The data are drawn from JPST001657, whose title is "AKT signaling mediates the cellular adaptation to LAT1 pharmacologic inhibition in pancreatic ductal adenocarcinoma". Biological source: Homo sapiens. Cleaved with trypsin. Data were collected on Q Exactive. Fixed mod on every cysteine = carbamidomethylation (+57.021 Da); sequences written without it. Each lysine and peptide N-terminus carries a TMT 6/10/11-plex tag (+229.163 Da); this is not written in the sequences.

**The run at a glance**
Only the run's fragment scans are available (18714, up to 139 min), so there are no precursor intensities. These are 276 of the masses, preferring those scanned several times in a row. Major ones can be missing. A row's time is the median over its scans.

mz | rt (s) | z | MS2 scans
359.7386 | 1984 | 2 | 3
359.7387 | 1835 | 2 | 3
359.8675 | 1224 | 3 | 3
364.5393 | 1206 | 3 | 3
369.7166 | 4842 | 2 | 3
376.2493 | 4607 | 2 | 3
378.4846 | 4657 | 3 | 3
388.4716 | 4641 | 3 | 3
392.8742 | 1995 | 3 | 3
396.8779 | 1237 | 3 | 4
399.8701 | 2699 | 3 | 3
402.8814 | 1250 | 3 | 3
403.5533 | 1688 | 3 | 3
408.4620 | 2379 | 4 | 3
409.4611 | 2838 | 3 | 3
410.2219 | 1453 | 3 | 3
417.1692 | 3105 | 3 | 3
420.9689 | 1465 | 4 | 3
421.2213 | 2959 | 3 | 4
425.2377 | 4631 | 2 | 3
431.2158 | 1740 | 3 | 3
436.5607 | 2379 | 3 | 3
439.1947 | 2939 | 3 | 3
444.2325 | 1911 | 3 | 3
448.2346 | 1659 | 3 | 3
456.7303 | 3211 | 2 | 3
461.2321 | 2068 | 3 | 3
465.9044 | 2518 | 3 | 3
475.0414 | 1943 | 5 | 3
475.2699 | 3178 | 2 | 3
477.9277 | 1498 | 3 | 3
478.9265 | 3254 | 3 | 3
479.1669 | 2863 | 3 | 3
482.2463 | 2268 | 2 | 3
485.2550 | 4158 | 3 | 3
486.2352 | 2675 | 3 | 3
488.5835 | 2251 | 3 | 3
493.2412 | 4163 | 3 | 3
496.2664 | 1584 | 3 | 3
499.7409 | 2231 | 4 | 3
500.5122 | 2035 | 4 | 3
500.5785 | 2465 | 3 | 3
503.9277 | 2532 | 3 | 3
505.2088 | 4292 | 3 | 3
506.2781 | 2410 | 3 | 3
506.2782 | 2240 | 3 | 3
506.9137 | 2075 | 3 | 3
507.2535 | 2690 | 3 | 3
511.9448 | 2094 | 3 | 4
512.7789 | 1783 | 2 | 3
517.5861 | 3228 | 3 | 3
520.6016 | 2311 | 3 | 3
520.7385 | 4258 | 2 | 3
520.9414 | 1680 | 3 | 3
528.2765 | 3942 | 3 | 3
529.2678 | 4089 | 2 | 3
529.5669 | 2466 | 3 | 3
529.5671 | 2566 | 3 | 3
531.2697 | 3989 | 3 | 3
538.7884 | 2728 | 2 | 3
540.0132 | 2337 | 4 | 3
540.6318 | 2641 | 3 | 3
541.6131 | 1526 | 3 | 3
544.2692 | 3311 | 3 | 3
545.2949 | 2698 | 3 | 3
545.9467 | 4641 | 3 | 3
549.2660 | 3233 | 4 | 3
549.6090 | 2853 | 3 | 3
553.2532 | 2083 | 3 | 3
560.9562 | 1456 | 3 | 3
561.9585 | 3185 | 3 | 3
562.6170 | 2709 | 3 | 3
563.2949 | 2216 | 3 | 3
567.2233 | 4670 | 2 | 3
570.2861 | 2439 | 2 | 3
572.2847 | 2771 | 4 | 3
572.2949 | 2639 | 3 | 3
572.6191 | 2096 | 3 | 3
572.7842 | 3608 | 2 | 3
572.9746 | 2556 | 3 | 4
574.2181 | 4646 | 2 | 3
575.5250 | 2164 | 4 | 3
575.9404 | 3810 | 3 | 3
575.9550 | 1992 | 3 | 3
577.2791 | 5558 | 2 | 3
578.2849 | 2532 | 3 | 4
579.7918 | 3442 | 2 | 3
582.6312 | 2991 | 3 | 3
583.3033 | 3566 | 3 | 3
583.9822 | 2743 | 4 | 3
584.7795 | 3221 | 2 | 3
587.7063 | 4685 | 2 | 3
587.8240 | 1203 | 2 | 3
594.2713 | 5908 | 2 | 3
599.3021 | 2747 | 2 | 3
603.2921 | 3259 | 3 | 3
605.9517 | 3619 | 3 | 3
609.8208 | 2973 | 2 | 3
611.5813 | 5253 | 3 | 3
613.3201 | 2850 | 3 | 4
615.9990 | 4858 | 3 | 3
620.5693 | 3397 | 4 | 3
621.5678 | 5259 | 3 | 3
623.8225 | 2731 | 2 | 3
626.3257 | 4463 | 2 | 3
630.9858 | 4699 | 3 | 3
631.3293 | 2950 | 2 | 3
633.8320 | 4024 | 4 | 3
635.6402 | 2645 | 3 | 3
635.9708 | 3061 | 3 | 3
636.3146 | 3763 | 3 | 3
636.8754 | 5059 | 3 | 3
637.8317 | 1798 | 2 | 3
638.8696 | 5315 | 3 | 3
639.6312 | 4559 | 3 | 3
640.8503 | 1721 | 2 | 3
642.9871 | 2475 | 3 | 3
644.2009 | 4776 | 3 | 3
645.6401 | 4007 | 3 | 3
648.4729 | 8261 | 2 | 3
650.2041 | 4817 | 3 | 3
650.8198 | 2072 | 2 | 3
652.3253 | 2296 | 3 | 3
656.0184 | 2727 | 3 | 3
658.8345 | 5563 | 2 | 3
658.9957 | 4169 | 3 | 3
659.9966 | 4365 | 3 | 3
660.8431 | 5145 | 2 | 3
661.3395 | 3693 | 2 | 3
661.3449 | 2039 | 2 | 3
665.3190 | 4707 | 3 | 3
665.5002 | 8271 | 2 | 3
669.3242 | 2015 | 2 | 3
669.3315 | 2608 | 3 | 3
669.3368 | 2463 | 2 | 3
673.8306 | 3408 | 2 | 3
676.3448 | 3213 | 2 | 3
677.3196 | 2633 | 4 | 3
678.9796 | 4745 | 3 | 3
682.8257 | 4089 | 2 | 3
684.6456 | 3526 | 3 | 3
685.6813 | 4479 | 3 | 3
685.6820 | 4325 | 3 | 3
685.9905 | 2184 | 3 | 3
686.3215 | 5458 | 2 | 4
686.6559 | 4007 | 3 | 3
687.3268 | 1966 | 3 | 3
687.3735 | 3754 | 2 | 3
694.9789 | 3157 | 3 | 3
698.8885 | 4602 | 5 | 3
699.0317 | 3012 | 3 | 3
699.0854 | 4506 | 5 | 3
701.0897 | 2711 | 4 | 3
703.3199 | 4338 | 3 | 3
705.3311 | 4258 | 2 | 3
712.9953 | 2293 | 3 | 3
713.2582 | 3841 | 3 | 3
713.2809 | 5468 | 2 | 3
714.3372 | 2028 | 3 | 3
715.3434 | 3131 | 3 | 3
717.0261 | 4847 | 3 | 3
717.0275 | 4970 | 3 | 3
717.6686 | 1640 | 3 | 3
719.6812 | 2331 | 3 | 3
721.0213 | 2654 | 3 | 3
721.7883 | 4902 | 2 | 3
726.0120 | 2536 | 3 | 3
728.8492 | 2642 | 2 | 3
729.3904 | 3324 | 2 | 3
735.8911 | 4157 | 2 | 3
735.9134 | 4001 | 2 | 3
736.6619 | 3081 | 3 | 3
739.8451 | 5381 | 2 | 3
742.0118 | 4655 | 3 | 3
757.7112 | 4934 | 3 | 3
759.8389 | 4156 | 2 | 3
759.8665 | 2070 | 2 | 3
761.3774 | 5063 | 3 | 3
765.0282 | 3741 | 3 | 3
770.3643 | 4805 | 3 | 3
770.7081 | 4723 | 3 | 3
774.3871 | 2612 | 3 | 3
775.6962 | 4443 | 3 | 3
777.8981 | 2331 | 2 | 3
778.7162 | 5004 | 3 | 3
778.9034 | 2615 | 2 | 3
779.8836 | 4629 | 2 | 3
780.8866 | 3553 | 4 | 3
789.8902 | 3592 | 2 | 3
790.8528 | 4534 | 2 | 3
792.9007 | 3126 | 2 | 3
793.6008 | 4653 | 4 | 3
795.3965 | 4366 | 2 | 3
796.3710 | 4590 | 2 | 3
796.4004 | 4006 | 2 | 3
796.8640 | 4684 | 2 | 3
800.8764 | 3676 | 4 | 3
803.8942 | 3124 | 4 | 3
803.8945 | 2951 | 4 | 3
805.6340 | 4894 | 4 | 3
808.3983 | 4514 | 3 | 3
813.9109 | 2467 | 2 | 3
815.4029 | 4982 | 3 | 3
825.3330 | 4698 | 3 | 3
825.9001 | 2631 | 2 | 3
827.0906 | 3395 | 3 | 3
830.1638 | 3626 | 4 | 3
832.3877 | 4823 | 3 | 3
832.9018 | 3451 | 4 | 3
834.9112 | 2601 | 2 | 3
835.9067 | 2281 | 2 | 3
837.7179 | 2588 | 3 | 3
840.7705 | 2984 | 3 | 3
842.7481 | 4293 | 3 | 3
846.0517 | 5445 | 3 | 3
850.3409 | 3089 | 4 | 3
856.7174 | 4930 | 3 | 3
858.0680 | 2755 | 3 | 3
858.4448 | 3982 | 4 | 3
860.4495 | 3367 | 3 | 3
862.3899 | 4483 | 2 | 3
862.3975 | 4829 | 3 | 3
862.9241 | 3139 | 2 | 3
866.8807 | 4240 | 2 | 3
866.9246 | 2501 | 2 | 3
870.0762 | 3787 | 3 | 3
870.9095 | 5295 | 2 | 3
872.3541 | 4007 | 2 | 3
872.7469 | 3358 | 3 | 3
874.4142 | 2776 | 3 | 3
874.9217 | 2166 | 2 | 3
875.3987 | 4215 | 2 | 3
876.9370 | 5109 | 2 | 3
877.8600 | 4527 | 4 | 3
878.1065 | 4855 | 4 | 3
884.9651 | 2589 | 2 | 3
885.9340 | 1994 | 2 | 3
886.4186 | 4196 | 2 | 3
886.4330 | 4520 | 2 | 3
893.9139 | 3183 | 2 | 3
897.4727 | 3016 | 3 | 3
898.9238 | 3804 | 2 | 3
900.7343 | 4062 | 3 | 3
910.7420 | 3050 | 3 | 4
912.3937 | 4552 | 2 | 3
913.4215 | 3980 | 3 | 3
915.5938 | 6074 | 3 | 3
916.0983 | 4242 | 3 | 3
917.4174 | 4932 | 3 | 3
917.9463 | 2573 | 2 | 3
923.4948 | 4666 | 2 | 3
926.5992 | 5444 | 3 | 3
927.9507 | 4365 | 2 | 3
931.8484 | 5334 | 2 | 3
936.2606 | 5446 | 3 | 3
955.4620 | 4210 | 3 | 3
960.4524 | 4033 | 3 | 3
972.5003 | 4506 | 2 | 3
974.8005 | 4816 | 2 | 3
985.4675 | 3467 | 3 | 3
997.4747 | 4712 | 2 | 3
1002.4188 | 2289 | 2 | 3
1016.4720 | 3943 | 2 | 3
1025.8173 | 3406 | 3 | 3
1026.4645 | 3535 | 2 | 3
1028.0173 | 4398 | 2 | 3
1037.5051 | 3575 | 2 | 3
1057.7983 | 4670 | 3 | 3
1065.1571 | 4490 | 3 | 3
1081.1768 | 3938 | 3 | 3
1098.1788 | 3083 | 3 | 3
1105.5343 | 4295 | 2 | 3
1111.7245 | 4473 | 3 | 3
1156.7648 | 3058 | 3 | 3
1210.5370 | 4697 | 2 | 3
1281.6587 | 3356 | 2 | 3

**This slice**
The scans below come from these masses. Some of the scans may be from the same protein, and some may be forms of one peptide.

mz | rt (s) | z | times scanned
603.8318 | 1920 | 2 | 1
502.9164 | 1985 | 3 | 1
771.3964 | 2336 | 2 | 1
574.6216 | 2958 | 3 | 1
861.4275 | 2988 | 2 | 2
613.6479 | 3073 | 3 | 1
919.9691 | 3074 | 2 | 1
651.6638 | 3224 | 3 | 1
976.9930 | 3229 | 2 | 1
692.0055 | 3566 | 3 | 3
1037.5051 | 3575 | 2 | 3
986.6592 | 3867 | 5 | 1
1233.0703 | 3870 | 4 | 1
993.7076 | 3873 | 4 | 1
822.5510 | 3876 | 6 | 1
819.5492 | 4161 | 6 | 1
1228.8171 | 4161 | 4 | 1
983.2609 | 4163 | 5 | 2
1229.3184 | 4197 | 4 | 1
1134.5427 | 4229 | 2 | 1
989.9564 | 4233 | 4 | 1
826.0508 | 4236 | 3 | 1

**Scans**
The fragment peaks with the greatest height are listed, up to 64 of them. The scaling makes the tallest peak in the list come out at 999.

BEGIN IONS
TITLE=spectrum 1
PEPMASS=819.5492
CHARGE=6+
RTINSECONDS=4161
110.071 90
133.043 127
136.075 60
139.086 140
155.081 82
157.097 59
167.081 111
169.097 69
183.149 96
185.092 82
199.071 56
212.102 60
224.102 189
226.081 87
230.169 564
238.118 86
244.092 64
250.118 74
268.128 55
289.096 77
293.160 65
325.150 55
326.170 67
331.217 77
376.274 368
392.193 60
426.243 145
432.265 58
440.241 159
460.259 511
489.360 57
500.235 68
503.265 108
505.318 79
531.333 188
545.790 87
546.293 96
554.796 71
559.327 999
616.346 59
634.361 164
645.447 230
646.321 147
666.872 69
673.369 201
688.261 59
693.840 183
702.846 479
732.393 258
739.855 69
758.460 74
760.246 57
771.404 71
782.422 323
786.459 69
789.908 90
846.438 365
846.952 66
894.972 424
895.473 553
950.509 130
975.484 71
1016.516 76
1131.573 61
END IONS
Fragment matches: 133.043 immonium C(cam), 155.081 int PG, 157.097 int PS-CO, 167.081 int PS-H2O, 169.097 int PA, 185.092 int PS, 226.081 int NE-H2O, 230.169 whole tag, 244.092 int NE, 289.096 int CQ, 326.170 int EVP, 331.217 b1, 376.274 y1, 432.265 a2, 460.259 b2, 500.235 int PSTVD, 505.318 y2, 531.333 a3, 559.327 b3, 616.346 y3-H2O, 634.361 y3, 666.872 y7^2+, 732.393 y8^2+, 782.422 b6-H3PO4, 789.908 y9^2+, 846.438 y5, 894.972 y11^2+, 895.473 y11^2+ isotope, 950.509 b8-H3PO4, 975.484 y6, 1016.516 y13^2+
Assignment: TEVPGS[Phospho]PAGTEGNCQEATGPSTVDTQNEPLDMKEPDEEK
Estimated confidence: very likely

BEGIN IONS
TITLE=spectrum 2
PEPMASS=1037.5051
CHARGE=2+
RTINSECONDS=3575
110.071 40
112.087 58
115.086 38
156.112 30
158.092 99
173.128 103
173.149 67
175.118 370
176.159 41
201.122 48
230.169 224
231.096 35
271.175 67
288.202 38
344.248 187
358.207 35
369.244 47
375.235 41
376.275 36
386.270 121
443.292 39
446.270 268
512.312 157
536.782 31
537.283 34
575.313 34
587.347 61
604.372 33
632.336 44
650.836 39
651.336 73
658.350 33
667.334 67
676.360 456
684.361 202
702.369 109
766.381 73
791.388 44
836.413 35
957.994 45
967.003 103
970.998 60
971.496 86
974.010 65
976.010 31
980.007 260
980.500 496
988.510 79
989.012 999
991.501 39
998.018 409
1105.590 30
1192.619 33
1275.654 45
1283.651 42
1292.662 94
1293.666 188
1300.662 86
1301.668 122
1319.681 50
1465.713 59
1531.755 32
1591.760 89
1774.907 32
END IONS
Fragment matches: 112.087 immonium R-NH3, 158.092 y1-NH3, 175.118 y1, 230.169 whole tag, 271.175 y2-NH3, 288.202 y2, 358.207 y3-NH3, 375.235 y3, 386.270 b1, 443.292 b2, 446.270 y4, 512.312 b3-H3PO4, 536.782 b9-H3PO4^2+, 537.283 b9-H3PO4^2+ isotope, 575.313 y5, 650.836 b11-H3PO4^2+, 658.350 y6-H2O, 676.360 y6, 684.361 b5-H3PO4, 791.388 y7, 988.510 precursor-H3PO4^2+, 991.501 y9, 1292.662 y12, 1300.662 b11-H3PO4, 1301.668 b11-H3PO4 isotope
Assignment: RGS[Phospho]GDTSISIDTEASIR
Estimated confidence: very likely
Alternative assignments: RGSGDT[Phospho]SISIDTEASIR (long shot); RGSGDTS[Phospho]ISIDTEASIR (long shot)

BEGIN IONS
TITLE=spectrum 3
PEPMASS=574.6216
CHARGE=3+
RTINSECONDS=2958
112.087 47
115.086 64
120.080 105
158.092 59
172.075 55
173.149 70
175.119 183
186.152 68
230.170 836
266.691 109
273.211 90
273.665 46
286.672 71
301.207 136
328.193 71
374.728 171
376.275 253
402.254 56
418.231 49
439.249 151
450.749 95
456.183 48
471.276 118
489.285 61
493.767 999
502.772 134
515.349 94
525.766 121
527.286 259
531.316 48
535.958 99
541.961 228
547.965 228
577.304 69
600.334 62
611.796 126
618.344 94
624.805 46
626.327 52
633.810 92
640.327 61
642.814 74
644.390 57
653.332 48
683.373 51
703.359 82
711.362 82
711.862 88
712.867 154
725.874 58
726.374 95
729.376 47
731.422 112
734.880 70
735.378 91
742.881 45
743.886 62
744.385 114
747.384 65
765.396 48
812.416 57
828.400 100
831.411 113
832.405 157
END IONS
Fragment matches: 112.087 immonium R-NH3, 120.080 immonium F, 230.170 whole tag, 266.691 y2^2+, 273.211 a1, 301.207 b1, 374.728 y4^2+, 376.275 y1, 402.254 b2, 439.249 y5^2+, 471.276 b3-H3PO4, 515.349 y2-NH3, 541.961 precursor-H3PO4^3+, 577.304 y7^2+, 618.344 b4-H3PO4, 624.805 b9-H3PO4^2+, 644.390 y3-NH3, 731.422 y4-NH3, 747.384 b5-H3PO4
Assignment: ATS[Phospho]FEESERK
Estimated confidence: very likely

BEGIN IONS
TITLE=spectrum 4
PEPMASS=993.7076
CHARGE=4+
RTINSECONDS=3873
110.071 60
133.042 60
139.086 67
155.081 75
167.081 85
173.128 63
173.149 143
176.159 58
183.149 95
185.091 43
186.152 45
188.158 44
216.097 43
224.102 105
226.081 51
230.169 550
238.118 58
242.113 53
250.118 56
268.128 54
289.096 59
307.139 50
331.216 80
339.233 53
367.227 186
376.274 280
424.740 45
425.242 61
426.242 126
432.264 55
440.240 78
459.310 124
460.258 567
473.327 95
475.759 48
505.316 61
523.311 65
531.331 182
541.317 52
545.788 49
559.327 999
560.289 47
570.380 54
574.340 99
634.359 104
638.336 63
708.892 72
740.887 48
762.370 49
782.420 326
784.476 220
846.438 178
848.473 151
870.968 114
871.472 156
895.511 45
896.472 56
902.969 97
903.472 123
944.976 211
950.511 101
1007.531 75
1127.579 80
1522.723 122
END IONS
Compared with scan 1, the neutral mass is about 940.45 Da lighter. The peaks in common include scan 1's b1, b2, b3 and y1. Moved by the same mass, divided by the ion's charge: that scan's y11^2+ to 424.740 (y5^2+ here).
Fragment matches: 133.042 immonium C(cam), 224.102 int GPS-H2O, 230.169 whole tag, 242.113 int GPS, 331.216 b1, 376.274 y1, 424.740 y5^2+, 432.264 a2, 459.310 y2-CH4SO, 460.258 b2, 523.311 y2, 531.331 a3, 541.317 b3-H2O, 559.327 b3, 574.340 y3-CH4SO, 638.336 y3, 782.420 b6-H3PO4, 784.476 y5-CH4SO, 848.473 y5, 950.511 b8-H3PO4, 1007.531 b9-H3PO4
Assignment: TEVPGS[Phospho]PAGTEGNCQEATGPSTVDTQNEPLDM[Oxidation]K
Estimated confidence: very likely

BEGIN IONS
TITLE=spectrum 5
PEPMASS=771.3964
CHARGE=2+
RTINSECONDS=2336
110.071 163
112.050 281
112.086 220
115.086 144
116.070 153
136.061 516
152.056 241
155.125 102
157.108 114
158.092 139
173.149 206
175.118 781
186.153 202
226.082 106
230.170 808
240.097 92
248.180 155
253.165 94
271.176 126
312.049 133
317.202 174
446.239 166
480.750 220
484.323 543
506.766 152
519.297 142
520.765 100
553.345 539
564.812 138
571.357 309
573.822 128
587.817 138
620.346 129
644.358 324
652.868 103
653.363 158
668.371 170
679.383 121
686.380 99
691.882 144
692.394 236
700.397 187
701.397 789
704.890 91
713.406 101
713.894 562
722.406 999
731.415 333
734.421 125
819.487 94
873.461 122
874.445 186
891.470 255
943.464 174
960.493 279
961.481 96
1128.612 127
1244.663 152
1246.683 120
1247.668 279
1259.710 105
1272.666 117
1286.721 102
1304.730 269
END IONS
Fragment matches: 112.086 immonium R-NH3, 157.108 y1-H2O, 158.092 y1-NH3, 175.118 y1, 230.170 whole tag, 271.176 y2-NH3, 317.202 b1, 446.239 b6^2+, 480.750 b7-H3PO4^2+, 484.323 y4, 519.297 b3, 553.345 y5-H3PO4, 620.346 b4, 668.371 y6-H3PO4, 722.406 precursor-H3PO4^2+, 873.461 b6-H2O, 874.445 b6-NH3, 891.470 b6, 960.493 b7-H3PO4
Assignment: STTTRDS[Phospho]PVLR
Estimated confidence: near certain

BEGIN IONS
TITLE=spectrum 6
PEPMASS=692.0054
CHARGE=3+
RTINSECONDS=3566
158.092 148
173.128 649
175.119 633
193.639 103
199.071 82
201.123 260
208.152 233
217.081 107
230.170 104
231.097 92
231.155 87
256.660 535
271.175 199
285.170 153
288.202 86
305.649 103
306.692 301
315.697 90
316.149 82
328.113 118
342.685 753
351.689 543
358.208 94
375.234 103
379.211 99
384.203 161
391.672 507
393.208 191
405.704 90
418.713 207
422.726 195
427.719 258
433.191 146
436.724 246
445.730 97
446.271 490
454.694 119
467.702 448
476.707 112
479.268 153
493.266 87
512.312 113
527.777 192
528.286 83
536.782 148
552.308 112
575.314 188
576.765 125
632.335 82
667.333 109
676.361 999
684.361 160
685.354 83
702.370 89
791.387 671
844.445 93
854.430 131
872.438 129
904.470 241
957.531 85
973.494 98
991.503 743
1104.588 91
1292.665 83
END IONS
The same neutral mass as scan 2, in a different charge state and at about the same time. Recurring here: scan 2's y2, y3, y4, y5, y6, y7, y9 and y12.
Fragment matches: 158.092 y1-NH3, 173.128 int SI-CO, 175.119 y1, 193.639 b1^2+, 199.071 int DT-H2O, 201.123 int SI, 217.081 int DT, 230.170 whole tag, 231.097 int TE, 256.660 b3-H3PO4^2+, 271.175 y2-NH3, 285.170 b4-H3PO4^2+, 288.202 y2, 305.649 b3^2+, 316.149 int SID, 342.685 b5-H3PO4^2+, 358.208 y3-NH3, 375.234 y3, 391.672 b5^2+, 393.208 b6-H3PO4^2+, 433.191 b6-H2O^2+, 436.724 b7-H3PO4^2+, 446.271 y4, 476.707 b7-H2O^2+, 493.266 b8-H3PO4^2+, 512.312 b3-H3PO4, 536.782 b9-H3PO4^2+, 575.314 y5, 576.765 b9-H2O^2+, 676.361 y6, 684.361 b5-H3PO4, 791.387 y7, 872.438 b7-H3PO4, 904.470 y8, 973.494 y9-H2O, 991.503 y9, 1104.588 y10, 1292.665 y12
Assignment: RGS[Phospho]GDTSISIDTEASIR
Estimated confidence: near certain

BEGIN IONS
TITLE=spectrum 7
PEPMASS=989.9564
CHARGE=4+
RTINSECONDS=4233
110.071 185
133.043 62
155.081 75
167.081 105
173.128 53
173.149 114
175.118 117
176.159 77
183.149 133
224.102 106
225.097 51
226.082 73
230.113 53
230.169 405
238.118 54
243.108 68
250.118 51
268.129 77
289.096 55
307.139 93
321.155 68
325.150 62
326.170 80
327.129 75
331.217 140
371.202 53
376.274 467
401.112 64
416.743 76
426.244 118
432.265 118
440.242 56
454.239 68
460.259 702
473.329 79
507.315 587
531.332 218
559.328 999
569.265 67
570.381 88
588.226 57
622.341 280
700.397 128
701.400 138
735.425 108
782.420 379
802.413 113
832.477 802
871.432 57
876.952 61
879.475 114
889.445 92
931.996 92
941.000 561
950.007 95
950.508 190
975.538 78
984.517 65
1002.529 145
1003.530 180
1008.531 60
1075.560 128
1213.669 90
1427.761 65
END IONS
Fragment matches: 133.043 immonium C(cam), 155.081 int PG, 230.113 int TQ, 230.169 whole tag, 243.108 int QN, 289.096 int CQ, 326.170 int EVP, 331.217 b1, 376.274 y1, 416.743 y5^2+, 432.265 a2, 460.259 b2, 507.315 y2, 531.332 a3, 559.328 b3, 622.341 y3, 735.425 y4, 782.420 b6-H3PO4, 832.477 y5, 879.475 b7-H3PO4, 950.508 b8-H3PO4, 1075.560 y7
Assignment: TEVPGS[Phospho]PAGTEGNCQEATGPSTVDTQNEPLDMK at M+1
Estimated confidence: likely
Alternative assignments: TEVPGS[Phospho]PAGTEGN[Deamidated]CQEATGPSTVDTQNEPLDMK (long shot)

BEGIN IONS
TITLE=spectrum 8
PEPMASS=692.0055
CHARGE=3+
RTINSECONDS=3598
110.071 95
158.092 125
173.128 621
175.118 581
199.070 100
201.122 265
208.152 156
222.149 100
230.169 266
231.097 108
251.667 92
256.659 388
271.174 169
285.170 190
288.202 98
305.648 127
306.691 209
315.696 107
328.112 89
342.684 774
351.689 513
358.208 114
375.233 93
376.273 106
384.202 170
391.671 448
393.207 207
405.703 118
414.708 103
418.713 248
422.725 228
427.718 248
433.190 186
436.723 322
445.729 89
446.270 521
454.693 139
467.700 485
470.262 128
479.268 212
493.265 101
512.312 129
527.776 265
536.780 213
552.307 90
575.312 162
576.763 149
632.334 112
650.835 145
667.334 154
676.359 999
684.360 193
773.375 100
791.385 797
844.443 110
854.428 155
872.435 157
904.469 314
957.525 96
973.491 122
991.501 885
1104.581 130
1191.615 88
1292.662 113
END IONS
Same precursor as scan 6. Shared peaks include scan 6's y4, y5, y6, y7, y8, y9, y10 and y12.
Fragment matches: 158.092 y1-NH3, 173.128 int SI-CO, 175.118 y1, 201.122 int SI, 222.149 b2^2+, 230.169 whole tag, 231.097 int TE, 256.659 b3-H3PO4^2+, 271.174 y2-NH3, 285.170 b4-H3PO4^2+, 288.202 y2, 305.648 b3^2+, 342.684 b5-H3PO4^2+, 358.208 y3-NH3, 375.233 y3, 391.671 b5^2+, 393.207 b6-H3PO4^2+, 433.190 b6-H2O^2+, 436.723 b7-H3PO4^2+, 446.270 y4, 493.265 b8-H3PO4^2+, 512.312 b3-H3PO4, 536.780 b9-H3PO4^2+, 575.312 y5, 576.763 b9-H2O^2+, 650.835 b11-H3PO4^2+, 676.359 y6, 684.360 b5-H3PO4, 773.375 y7-H2O, 791.385 y7, 872.435 b7-H3PO4, 904.469 y8, 973.491 y9-H2O, 991.501 y9, 1104.581 y10, 1191.615 y11, 1292.662 y12
Assignment: RGS[Phospho]GDTSISIDTEASIR
Estimated confidence: near certain

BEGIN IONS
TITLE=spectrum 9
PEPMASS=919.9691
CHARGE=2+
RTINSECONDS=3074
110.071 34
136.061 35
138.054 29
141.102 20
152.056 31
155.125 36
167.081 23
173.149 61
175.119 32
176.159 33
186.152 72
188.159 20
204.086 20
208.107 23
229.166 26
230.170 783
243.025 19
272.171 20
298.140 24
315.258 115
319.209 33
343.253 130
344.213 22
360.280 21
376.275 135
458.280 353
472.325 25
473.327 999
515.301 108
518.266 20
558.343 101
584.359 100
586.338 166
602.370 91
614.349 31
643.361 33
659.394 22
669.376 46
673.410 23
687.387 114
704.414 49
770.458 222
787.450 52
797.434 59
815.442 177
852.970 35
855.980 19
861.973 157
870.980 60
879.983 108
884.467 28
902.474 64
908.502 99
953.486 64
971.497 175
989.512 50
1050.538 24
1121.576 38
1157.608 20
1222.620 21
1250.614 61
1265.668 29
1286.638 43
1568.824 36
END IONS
Fragment matches: 230.170 whole tag, 298.140 int PAE, 315.258 a1, 343.253 b1, 376.275 y1, 458.280 b2, 473.327 y2, 515.301 b3, 558.343 a4, 584.359 y3-H2O, 586.338 b4, 602.370 y3, 659.394 a5, 669.376 b5-H2O, 673.410 y4, 687.387 b5, 770.458 y5, 787.450 a6, 797.434 b6-H2O, 815.442 b6, 870.980 precursor-H3PO4^2+, 884.467 b7-H2O, 902.474 b7, 971.497 b8-H3PO4
Assignment: IDGATQSS[Phospho]PAEPK
Estimated confidence: near certain

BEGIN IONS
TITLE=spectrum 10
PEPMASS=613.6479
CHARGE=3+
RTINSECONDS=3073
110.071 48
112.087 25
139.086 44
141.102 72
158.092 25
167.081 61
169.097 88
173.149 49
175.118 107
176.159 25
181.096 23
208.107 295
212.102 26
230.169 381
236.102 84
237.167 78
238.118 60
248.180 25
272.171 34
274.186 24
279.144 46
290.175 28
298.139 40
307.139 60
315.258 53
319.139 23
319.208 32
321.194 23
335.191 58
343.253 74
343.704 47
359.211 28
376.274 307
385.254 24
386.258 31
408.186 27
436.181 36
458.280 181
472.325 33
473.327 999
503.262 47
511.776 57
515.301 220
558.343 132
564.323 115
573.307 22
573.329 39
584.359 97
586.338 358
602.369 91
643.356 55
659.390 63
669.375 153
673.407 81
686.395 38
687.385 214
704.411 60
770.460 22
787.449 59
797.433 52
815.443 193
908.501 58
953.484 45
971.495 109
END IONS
The same neutral mass as scan 9, at another charge and at about the same time. Recurring here: that scan's b4, b5, b6, y1, y2, y3, y4 and y5.
Fragment matches: 141.102 int PA-CO, 169.097 int PA, 230.169 whole tag, 237.167 y2^2+, 298.139 int PAE, 315.258 a1, 343.253 b1, 376.274 y1, 458.280 b2, 473.327 y2, 515.301 b3, 558.343 a4, 584.359 y3-H2O, 586.338 b4, 602.369 y3, 659.390 a5, 669.375 b5-H2O, 673.407 y4, 687.385 b5, 770.460 y5, 787.449 a6, 797.433 b6-H2O, 815.443 b6, 971.495 b8-H3PO4
Assignment: IDGATQSS[Phospho]PAEPK
Estimated confidence: very likely
Alternative assignments: IDGATQS[Phospho]SPAEPK (long shot)

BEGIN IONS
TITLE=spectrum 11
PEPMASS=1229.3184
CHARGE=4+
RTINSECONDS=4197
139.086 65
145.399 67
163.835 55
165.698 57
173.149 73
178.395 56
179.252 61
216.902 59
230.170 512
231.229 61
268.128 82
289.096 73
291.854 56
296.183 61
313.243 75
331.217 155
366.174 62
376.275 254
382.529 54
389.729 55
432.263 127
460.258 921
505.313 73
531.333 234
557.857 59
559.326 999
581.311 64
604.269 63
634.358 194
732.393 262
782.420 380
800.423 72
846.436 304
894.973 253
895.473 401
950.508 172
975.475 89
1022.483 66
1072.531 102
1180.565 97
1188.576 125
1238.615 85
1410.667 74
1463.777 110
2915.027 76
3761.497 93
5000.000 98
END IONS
Fragment matches: 230.170 whole tag, 289.096 int CQ, 331.217 b1, 376.275 y1, 432.263 a2, 460.258 b2, 505.313 y2, 531.333 a3, 559.326 b3, 634.358 y3, 732.393 y8^2+, 782.420 b6-H3PO4, 846.436 y5, 894.973 y11^2+, 895.473 y11^2+ isotope, 950.508 b8-H3PO4, 975.475 y6, 1188.576 y16^2+, 1463.777 y8
Assignment: TEVPGS[Phospho]PAGTEGNCQEATGPSTVDTQNEPLDMKEPDEEK at M+2
Estimated confidence: likely

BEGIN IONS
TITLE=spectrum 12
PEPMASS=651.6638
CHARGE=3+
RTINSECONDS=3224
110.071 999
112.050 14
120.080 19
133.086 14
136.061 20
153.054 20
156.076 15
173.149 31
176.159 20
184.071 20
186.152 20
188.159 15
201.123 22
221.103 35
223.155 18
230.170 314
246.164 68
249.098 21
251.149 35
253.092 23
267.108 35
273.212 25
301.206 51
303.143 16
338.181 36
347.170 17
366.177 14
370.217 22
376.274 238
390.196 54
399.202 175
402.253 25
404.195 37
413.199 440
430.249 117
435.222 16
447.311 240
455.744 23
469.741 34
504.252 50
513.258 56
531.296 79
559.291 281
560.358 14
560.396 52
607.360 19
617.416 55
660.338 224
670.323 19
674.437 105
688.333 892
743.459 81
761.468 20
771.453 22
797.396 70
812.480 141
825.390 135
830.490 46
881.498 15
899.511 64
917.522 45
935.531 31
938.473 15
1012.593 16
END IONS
Fragment matches: 110.071 immonium H, 201.123 int LS, 223.155 int HL-CO, 230.170 whole tag, 249.098 int EH-H2O, 251.149 int HL, 267.108 int EH, 273.212 a1, 301.206 b1, 338.181 int HLS, 376.274 y1, 402.253 a2, 404.195 b5-H2O^2+, 413.199 b5^2+, 430.249 b2, 447.311 y2, 469.741 b6^2+, 504.252 b7-H2O^2+, 513.258 b7^2+, 531.296 a3, 559.291 b3, 560.396 y3, 617.416 y4, 660.338 a4, 670.323 b4-H2O, 674.437 y5, 688.333 b4, 743.459 y6-H2O, 761.468 y6, 797.396 a5, 825.390 b5, 830.490 y7-H3PO4, 917.522 y8-H3PO4, 938.473 b6
Assignment: AEEEHLSS[Phospho]SGGLAK
Estimated confidence: toss-up
Alternative assignments: AEEEHLS[Phospho]SSGGLAK (long shot); AEEEHLSSS[Phospho]GGLAK (long shot)

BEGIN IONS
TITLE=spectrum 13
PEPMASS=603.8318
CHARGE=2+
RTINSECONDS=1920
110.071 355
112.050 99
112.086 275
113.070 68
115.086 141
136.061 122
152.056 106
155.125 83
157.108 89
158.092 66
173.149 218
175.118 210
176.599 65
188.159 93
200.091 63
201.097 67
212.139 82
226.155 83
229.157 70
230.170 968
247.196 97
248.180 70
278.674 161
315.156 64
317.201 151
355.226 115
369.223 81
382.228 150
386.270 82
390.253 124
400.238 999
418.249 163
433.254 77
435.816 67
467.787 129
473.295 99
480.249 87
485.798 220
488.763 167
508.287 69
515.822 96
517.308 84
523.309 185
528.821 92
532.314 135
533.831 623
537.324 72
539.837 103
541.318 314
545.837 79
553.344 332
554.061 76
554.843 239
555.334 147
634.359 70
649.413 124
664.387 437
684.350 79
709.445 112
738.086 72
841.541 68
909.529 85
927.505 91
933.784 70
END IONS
Fragment matches: no ion series assigned
Assignment: no confident match

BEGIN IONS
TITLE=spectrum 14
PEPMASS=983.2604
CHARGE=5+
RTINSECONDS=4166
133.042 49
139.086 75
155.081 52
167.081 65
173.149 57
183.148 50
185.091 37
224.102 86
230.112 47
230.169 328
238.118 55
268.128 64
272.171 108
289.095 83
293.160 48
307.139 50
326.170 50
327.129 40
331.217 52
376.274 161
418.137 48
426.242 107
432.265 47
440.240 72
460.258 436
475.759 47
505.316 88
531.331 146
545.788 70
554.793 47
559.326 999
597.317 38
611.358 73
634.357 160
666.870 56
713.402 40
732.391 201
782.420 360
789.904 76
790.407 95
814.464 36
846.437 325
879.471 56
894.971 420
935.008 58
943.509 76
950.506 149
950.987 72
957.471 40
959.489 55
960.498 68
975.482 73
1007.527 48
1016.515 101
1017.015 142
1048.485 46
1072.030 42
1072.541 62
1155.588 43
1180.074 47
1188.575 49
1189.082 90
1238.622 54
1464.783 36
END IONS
The same neutral mass as scan 1, in a different charge state and at about the same time. Recurring here: scan 1's y3, y5, y6, y7^2+, y8^2+, y9^2+, y11^2+ and y13^2+.
Fragment matches: 133.042 immonium C(cam), 155.081 int PG, 167.081 int PS-H2O, 185.091 int PS, 230.112 int TQ, 230.169 whole tag, 289.095 int CQ, 326.170 int EVP, 331.217 b1, 376.274 y1, 418.137 int CQE, 432.265 a2, 460.258 b2, 505.316 y2, 531.331 a3, 559.326 b3, 634.357 y3, 666.870 y7^2+, 713.402 b5, 732.391 y8^2+, 782.420 b6-H3PO4, 789.904 y9^2+, 790.407 y9^2+ isotope, 814.464 int PLDMK, 846.437 y5, 879.471 b7-H3PO4, 894.971 y11^2+, 943.509 int PLDMKE, 950.506 b8-H3PO4, 950.987 y12-NH3^2+, 957.471 y6-H2O, 959.489 y12^2+, 975.482 y6, 1007.527 b9-H3PO4, 1016.515 y13^2+, 1017.015 y13^2+ isotope, 1048.485 b8, 1072.030 y14-NH3^2+, 1072.541 y14-NH3^2+ isotope, 1180.074 y16-NH3^2+, 1188.575 y16^2+, 1189.082 y16^2+ isotope
Assignment: TEVPGS[Phospho]PAGTEGNCQEATGPSTVDTQNEPLDMKEPDEEK
Estimated confidence: near certain

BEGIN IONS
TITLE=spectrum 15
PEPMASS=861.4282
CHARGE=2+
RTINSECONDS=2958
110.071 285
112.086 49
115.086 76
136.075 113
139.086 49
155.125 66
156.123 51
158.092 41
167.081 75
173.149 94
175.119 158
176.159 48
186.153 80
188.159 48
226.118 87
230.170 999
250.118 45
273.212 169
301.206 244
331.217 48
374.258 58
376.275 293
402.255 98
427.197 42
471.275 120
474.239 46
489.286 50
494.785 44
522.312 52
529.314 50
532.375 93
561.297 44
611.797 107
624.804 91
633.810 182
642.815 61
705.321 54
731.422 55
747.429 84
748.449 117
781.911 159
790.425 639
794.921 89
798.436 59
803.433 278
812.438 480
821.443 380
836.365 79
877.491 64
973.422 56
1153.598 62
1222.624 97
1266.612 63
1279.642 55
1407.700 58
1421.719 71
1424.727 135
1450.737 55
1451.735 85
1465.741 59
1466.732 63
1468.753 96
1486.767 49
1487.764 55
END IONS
The same neutral mass as scan 3, at another charge and at about the same time. Recurring here: that scan's b1, b2 and y1.
Fragment matches: 112.086 immonium R-NH3, 230.170 whole tag, 273.212 a1, 301.206 b1, 374.258 a2, 376.275 y1, 402.255 b2, 471.275 b3-H3PO4, 532.375 y2, 624.804 b9-H3PO4^2+, 731.422 y4-NH3, 748.449 y4, 812.438 precursor-H3PO4^2+, 877.491 y5, 1153.598 y7, 1222.624 y8-H3PO4
Assignment: ATS[Phospho]FEESERK
Estimated confidence: near certain

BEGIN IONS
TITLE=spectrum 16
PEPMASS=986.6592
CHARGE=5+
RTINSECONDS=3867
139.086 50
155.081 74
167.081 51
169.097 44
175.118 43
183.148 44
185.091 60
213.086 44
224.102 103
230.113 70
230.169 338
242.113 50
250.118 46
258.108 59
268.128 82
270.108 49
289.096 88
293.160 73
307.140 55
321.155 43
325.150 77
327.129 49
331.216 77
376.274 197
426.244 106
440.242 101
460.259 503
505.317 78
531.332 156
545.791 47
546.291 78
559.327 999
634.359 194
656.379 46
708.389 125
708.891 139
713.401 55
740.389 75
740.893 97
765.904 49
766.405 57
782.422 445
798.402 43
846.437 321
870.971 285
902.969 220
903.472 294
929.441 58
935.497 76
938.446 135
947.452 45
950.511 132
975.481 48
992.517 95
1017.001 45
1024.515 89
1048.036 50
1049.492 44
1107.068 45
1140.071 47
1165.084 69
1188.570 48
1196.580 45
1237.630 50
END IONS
Fragment matches: 155.081 int PG, 167.081 int PS-H2O, 169.097 int PA, 185.091 int PS, 213.086 int PD, 224.102 int GPS-H2O, 230.113 int TQ, 230.169 whole tag, 242.113 int GPS, 258.108 int QE, 289.096 int CQ, 331.216 b1, 376.274 y1, 460.259 b2, 505.317 y2, 531.332 a3, 559.327 b3, 634.359 y3, 656.379 b4, 708.389 y8-CH4SO^2+, 708.891 y8-CH4SO^2+ isotope, 713.401 b5, 740.389 y8^2+, 740.893 y8^2+ isotope, 782.422 b6-H3PO4, 846.437 y5, 870.971 y11-CH4SO^2+, 902.969 y11^2+, 903.472 y11^2+ isotope, 950.511 b8-H3PO4, 975.481 y6, 992.517 y13-CH4SO^2+, 1024.515 y13^2+, 1196.580 y16^2+, 1237.630 b11-H3PO4
Assignment: TEVPGS[Phospho]PAGTEGNCQEATGPSTVDTQNEPLDM[Oxidation]KEPDEEK at M+1
Estimated confidence: likely
Alternative assignments: TEVPGS[Phospho]PAGTEGN[Deamidated]CQEATGPSTVDTQNEPLDM[Oxidation]KEPDEEK (long shot)

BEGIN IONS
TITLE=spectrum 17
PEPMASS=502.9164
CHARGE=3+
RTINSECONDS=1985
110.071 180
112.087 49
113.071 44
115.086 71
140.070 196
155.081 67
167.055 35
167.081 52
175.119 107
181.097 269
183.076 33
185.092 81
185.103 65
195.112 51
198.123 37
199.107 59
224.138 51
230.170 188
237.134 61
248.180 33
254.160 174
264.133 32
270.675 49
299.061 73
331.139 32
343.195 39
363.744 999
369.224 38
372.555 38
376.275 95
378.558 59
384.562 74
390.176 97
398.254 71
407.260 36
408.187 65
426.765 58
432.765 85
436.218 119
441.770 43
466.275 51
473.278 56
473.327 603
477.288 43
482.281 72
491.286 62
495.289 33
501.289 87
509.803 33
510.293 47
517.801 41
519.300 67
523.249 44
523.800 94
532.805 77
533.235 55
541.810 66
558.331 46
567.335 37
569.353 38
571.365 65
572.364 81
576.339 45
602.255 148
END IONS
Fragment matches: no ion series assigned
Assignment: not identified

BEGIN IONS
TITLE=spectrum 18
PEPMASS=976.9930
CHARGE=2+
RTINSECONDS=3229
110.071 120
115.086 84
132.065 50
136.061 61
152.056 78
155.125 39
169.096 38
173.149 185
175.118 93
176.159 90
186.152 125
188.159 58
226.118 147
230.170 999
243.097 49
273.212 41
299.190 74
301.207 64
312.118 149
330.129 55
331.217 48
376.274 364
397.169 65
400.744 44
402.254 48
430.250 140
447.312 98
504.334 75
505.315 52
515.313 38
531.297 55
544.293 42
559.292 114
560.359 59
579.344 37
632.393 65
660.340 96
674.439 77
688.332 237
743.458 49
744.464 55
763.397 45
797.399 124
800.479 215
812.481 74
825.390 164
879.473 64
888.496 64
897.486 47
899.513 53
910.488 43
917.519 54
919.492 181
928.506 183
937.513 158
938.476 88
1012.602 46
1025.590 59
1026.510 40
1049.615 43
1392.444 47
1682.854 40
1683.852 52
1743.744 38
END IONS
Fragment matches: 110.071 immonium H, 230.170 whole tag, 273.212 a1, 301.207 b1, 376.274 y1, 402.254 a2, 430.250 b2, 447.312 y2, 531.297 a3, 559.292 b3, 660.340 a4, 674.439 y5, 688.332 b4, 743.458 y6-H3PO4, 797.399 a5, 825.390 b5, 917.519 y8-H3PO4, 938.476 b6
Assignment: AEEEHLSSS[Phospho]GGLAK
Estimated confidence: likely
Alternative assignments: AEEEHLSS[Phospho]SGGLAK (long shot); AEEEHLS[Phospho]SSGGLAK (long shot)

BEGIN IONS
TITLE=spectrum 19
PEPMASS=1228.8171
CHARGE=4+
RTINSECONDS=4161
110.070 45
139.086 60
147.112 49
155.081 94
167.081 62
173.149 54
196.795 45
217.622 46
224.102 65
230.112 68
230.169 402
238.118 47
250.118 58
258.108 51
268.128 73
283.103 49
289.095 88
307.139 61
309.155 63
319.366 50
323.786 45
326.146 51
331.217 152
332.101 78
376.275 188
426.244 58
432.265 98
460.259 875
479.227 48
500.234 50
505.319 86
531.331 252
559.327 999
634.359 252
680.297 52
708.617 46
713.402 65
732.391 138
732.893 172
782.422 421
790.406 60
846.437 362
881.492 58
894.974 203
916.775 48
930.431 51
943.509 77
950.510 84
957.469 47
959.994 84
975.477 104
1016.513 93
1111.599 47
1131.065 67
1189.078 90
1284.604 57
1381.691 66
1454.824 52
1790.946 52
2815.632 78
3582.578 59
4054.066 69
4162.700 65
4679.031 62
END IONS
The same neutral mass as scan 1, at another charge and at about the same time. Shared peaks include scan 1's y1, y2, y3, y5, y6, y8^2+, y11^2+ and y13^2+.
Fragment matches: 155.081 int PG, 230.112 int TQ, 230.169 whole tag, 258.108 int QE, 289.095 int CQ, 331.217 b1, 332.101 int GNC, 376.275 y1, 432.265 a2, 460.259 b2, 500.234 int PSTVD, 505.319 y2, 531.331 a3, 559.327 b3, 634.359 y3, 713.402 b5, 732.391 y8^2+, 732.893 y8^2+ isotope, 782.422 b6-H3PO4, 846.437 y5, 894.974 y11^2+, 943.509 int PLDMKE, 950.510 b8-H3PO4, 957.469 y6-H2O, 975.477 y6, 1016.513 y13^2+, 1131.065 y15^2+
Assignment: TEVPGS[Phospho]PAGTEGNCQEATGPSTVDTQNEPLDMKEPDEEK
Estimated confidence: very likely

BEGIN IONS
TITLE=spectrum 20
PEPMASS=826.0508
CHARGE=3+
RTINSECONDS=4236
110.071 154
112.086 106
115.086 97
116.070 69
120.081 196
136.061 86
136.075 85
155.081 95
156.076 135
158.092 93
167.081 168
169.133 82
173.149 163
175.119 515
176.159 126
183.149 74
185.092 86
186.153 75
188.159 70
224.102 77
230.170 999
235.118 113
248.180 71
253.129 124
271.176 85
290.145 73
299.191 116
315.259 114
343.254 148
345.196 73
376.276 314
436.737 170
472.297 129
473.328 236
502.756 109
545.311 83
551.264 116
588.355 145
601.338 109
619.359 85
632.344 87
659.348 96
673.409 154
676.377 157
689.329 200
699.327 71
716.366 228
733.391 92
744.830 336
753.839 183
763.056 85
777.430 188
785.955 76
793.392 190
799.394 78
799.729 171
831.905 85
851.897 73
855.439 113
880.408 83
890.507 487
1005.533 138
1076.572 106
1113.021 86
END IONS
Fragment matches: 112.086 immonium R-NH3, 120.081 immonium F, 155.081 int GP, 158.092 y1-NH3, 167.081 int PS-H2O, 175.119 y1, 185.092 int PS, 230.170 whole tag, 271.176 y2-NH3, 315.259 a1, 343.254 b1, 436.737 b5^2+, 472.297 b2, 551.264 b7-H3PO4^2+, 601.338 b3, 619.359 y5, 659.348 y6-NH3, 676.377 y6, 716.366 b4, 744.830 b11-H3PO4^2+, 777.430 y7, 793.392 precursor-H3PO4^3+, 831.905 y15-H3PO4^2+, 851.897 b13-H3PO4^2+, 855.439 b5-NH3, 880.408 b14-H3PO4^2+, 890.507 y8, 1005.533 y9, 1076.572 y10
Assignment: IEEDRCS[Phospho]NSADITGPSFIR
Estimated confidence: very likely
Alternative assignments: IEEDRCSNS[Phospho]ADITGPSFIR (long shot)

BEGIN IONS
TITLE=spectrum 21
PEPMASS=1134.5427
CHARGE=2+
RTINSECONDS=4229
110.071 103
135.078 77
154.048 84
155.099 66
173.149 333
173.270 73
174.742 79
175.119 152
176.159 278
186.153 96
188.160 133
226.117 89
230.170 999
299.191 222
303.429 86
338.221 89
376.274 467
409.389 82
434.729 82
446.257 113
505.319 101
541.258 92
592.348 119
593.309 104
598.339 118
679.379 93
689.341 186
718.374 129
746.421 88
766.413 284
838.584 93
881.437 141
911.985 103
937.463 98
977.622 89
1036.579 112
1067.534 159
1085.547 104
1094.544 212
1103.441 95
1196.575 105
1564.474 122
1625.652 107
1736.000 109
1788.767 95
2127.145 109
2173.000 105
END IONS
Fragment matches: 230.170 whole tag, 376.274 y1, 446.257 b2-H3PO4, 505.319 y2, 592.348 y3, 679.379 y4, 689.341 b4-H3PO4, 766.413 y5, 881.437 y6, 1067.534 y8, 1085.547 precursor-H3PO4^2+, 1196.575 y9
Assignment: S[Phospho]FENVSVESVDSSSEK
Estimated confidence: very likely

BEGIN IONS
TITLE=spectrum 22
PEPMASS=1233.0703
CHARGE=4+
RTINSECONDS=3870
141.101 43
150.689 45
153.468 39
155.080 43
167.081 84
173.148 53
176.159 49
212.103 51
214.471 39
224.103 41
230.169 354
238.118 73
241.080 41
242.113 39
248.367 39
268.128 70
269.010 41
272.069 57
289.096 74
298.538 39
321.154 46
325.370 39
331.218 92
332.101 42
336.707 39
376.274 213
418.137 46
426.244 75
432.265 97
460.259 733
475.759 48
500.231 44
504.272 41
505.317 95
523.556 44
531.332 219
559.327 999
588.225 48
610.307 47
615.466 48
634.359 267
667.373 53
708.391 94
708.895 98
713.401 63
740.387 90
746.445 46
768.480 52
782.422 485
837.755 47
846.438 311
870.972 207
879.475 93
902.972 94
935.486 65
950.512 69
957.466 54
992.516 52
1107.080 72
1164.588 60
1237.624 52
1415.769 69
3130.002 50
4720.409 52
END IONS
Fragment matches: 155.080 int PG, 224.103 int GPS-H2O, 230.169 whole tag, 242.113 int GPS, 289.096 int CQ, 331.218 b1, 332.101 int GNC, 376.274 y1, 418.137 int CQE, 432.265 a2, 460.259 b2, 500.231 int PSTVD, 505.317 y2, 531.332 a3, 559.327 b3, 634.359 y3, 708.391 y8-CH4SO^2+, 708.895 y8-CH4SO^2+ isotope, 713.401 b5, 740.387 y8^2+, 782.422 b6-H3PO4, 846.438 y5, 870.972 y11-CH4SO^2+, 879.475 b7-H3PO4, 902.972 y11^2+, 950.512 b8-H3PO4, 957.466 y6-H2O, 1237.624 b11-H3PO4, 1415.769 y8-CH4SO
Assignment: TEVPGS[Phospho]PAGTEGNCQEATGPSTVDTQNEPLDM[Oxidation]KEPDEEK at M+1
Estimated confidence: toss-up
Alternative assignments: TEVPGS[Phospho]PAGTEGNCQEATGPSTVDTQN[Deamidated]EPLDM[Oxidation]KEPDEEK (long shot); TEVPGS[Phospho]PAGTEGN[Deamidated]CQEATGPSTVDTQNEPLDM[Oxidation]KEPDEEK (long shot)

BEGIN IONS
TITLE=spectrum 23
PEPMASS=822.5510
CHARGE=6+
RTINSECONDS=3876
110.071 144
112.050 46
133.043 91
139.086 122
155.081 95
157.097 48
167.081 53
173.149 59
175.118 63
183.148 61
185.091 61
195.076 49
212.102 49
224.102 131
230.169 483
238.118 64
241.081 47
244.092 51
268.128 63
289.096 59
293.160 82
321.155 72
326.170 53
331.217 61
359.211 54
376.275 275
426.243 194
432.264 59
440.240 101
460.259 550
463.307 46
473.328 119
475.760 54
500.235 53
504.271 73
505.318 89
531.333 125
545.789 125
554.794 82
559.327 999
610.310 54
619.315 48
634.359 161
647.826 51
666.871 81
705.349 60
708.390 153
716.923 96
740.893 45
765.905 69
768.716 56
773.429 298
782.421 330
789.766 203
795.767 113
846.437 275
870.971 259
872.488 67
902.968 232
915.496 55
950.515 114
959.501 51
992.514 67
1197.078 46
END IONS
Fragment matches: 133.043 immonium C(cam), 155.081 int PG, 157.097 int PS-CO, 167.081 int PS-H2O, 185.091 int PS, 230.169 whole tag, 244.092 int NE, 289.096 int CQ, 326.170 int EVP, 331.217 b1, 376.275 y1, 432.264 a2, 460.259 b2, 500.235 int PSTVD, 505.318 y2, 531.333 a3, 559.327 b3, 634.359 y3, 666.871 y7^2+, 782.421 b6-H3PO4, 846.437 y5, 870.971 y11-CH4SO^2+, 902.968 y11^2+, 950.515 b8-H3PO4, 959.501 int PLDM[Oxidation]KE
Assignment: TEVPGS[Phospho]PAGTEGNCQEATGPSTVDTQNEPLDM[Oxidation]KEPDEEK at M+2
Estimated confidence: toss-up
Alternative assignments: TEVPGS[Phospho]PAGTEGNCQEATGPSTVDTQN[Deamidated]EPLDM[Oxidation]KEPDEEK at M+1 (long shot); TEVPGS[Phospho]PAGTEGN[Deamidated]CQEATGPSTVDTQNEPLDM[Oxidation]KEPDEEK at M+1 (long shot); TEVPGS[Phospho]PAGTEGNCQEATGPSTVDTQ[Deamidated]NEPLDM[Oxidation]KEPDEEK at M+1 (long shot)

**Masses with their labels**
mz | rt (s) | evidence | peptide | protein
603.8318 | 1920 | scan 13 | unknown | -
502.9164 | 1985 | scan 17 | unknown | -
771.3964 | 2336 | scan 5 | STTTRDS[Phospho]PVLR | MTCL2
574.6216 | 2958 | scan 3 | ATS[Phospho]FEESERK | ARHGAP29
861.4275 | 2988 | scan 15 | ATS[Phospho]FEESERK | ARHGAP29
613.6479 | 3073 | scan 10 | IDGATQSS[Phospho]PAEPK (site uncertain) | LRRFIP1
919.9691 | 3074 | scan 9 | IDGATQSS[Phospho]PAEPK | LRRFIP1
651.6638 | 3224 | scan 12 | AEEEHLSS[Phospho]SGGLAK (site uncertain) | ARHGAP29
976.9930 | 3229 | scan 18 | AEEEHLSSS[Phospho]GGLAK (site uncertain) | ARHGAP29
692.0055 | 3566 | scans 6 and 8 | RGS[Phospho]GDTSISIDTEASIR | LRRFIP1
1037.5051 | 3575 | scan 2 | RGS[Phospho]GDTSISIDTEASIR (site uncertain) | LRRFIP1
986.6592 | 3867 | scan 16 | TEVPGS[Phospho]PAGTEGNCQEATGPSTVDTQNEPLDM[Oxidation]KEPDEEK at M+1 (uncertain) | LRRFIP1
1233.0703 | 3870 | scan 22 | TEVPGS[Phospho]PAGTEGNCQEATGPSTVDTQNEPLDM[Oxidation]KEPDEEK at M+1 (uncertain) | LRRFIP1
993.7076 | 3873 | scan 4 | TEVPGS[Phospho]PAGTEGNCQEATGPSTVDTQNEPLDM[Oxidation]K | LRRFIP1
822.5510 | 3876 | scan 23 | TEVPGS[Phospho]PAGTEGNCQEATGPSTVDTQNEPLDM[Oxidation]KEPDEEK at M+2 (uncertain) | LRRFIP1
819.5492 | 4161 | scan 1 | TEVPGS[Phospho]PAGTEGNCQEATGPSTVDTQNEPLDMKEPDEEK | LRRFIP1
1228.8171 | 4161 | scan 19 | TEVPGS[Phospho]PAGTEGNCQEATGPSTVDTQNEPLDMKEPDEEK | LRRFIP1
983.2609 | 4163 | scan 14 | TEVPGS[Phospho]PAGTEGNCQEATGPSTVDTQNEPLDMKEPDEEK | LRRFIP1
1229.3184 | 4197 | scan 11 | TEVPGS[Phospho]PAGTEGNCQEATGPSTVDTQNEPLDMKEPDEEK at M+2 (uncertain) | LRRFIP1, if the peptide is right
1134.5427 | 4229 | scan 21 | S[Phospho]FENVSVESVDSSSEK | ARHGAP29
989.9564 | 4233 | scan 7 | TEVPGS[Phospho]PAGTEGNCQEATGPSTVDTQNEPLDMK at M+1 (uncertain) | LRRFIP1
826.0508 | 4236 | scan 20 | IEEDRCS[Phospho]NSADITGPSFIR (site uncertain) | ARHGAP29

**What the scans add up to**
- Scans 1, 2, 4, 6, 7, 8, 9, 10, 14, 16, 19, 22 and 23: 4 peptides of Leucine-rich repeat flightless-interacting protein 1 (LRRFIP1, Q32MZ4). These scans cover residues 118-134, 516-554 and 707-719 of its 808 residues. Scan 11 may belong here too.
- Scans 3, 12, 15, 18, 20 and 21: 4 peptides of Rho GTPase-activating protein 29 (ARHGAP29, Q52LW3). These scans cover residues 171-186, 349-362, 513-531 and 947-956 of its 1261 residues.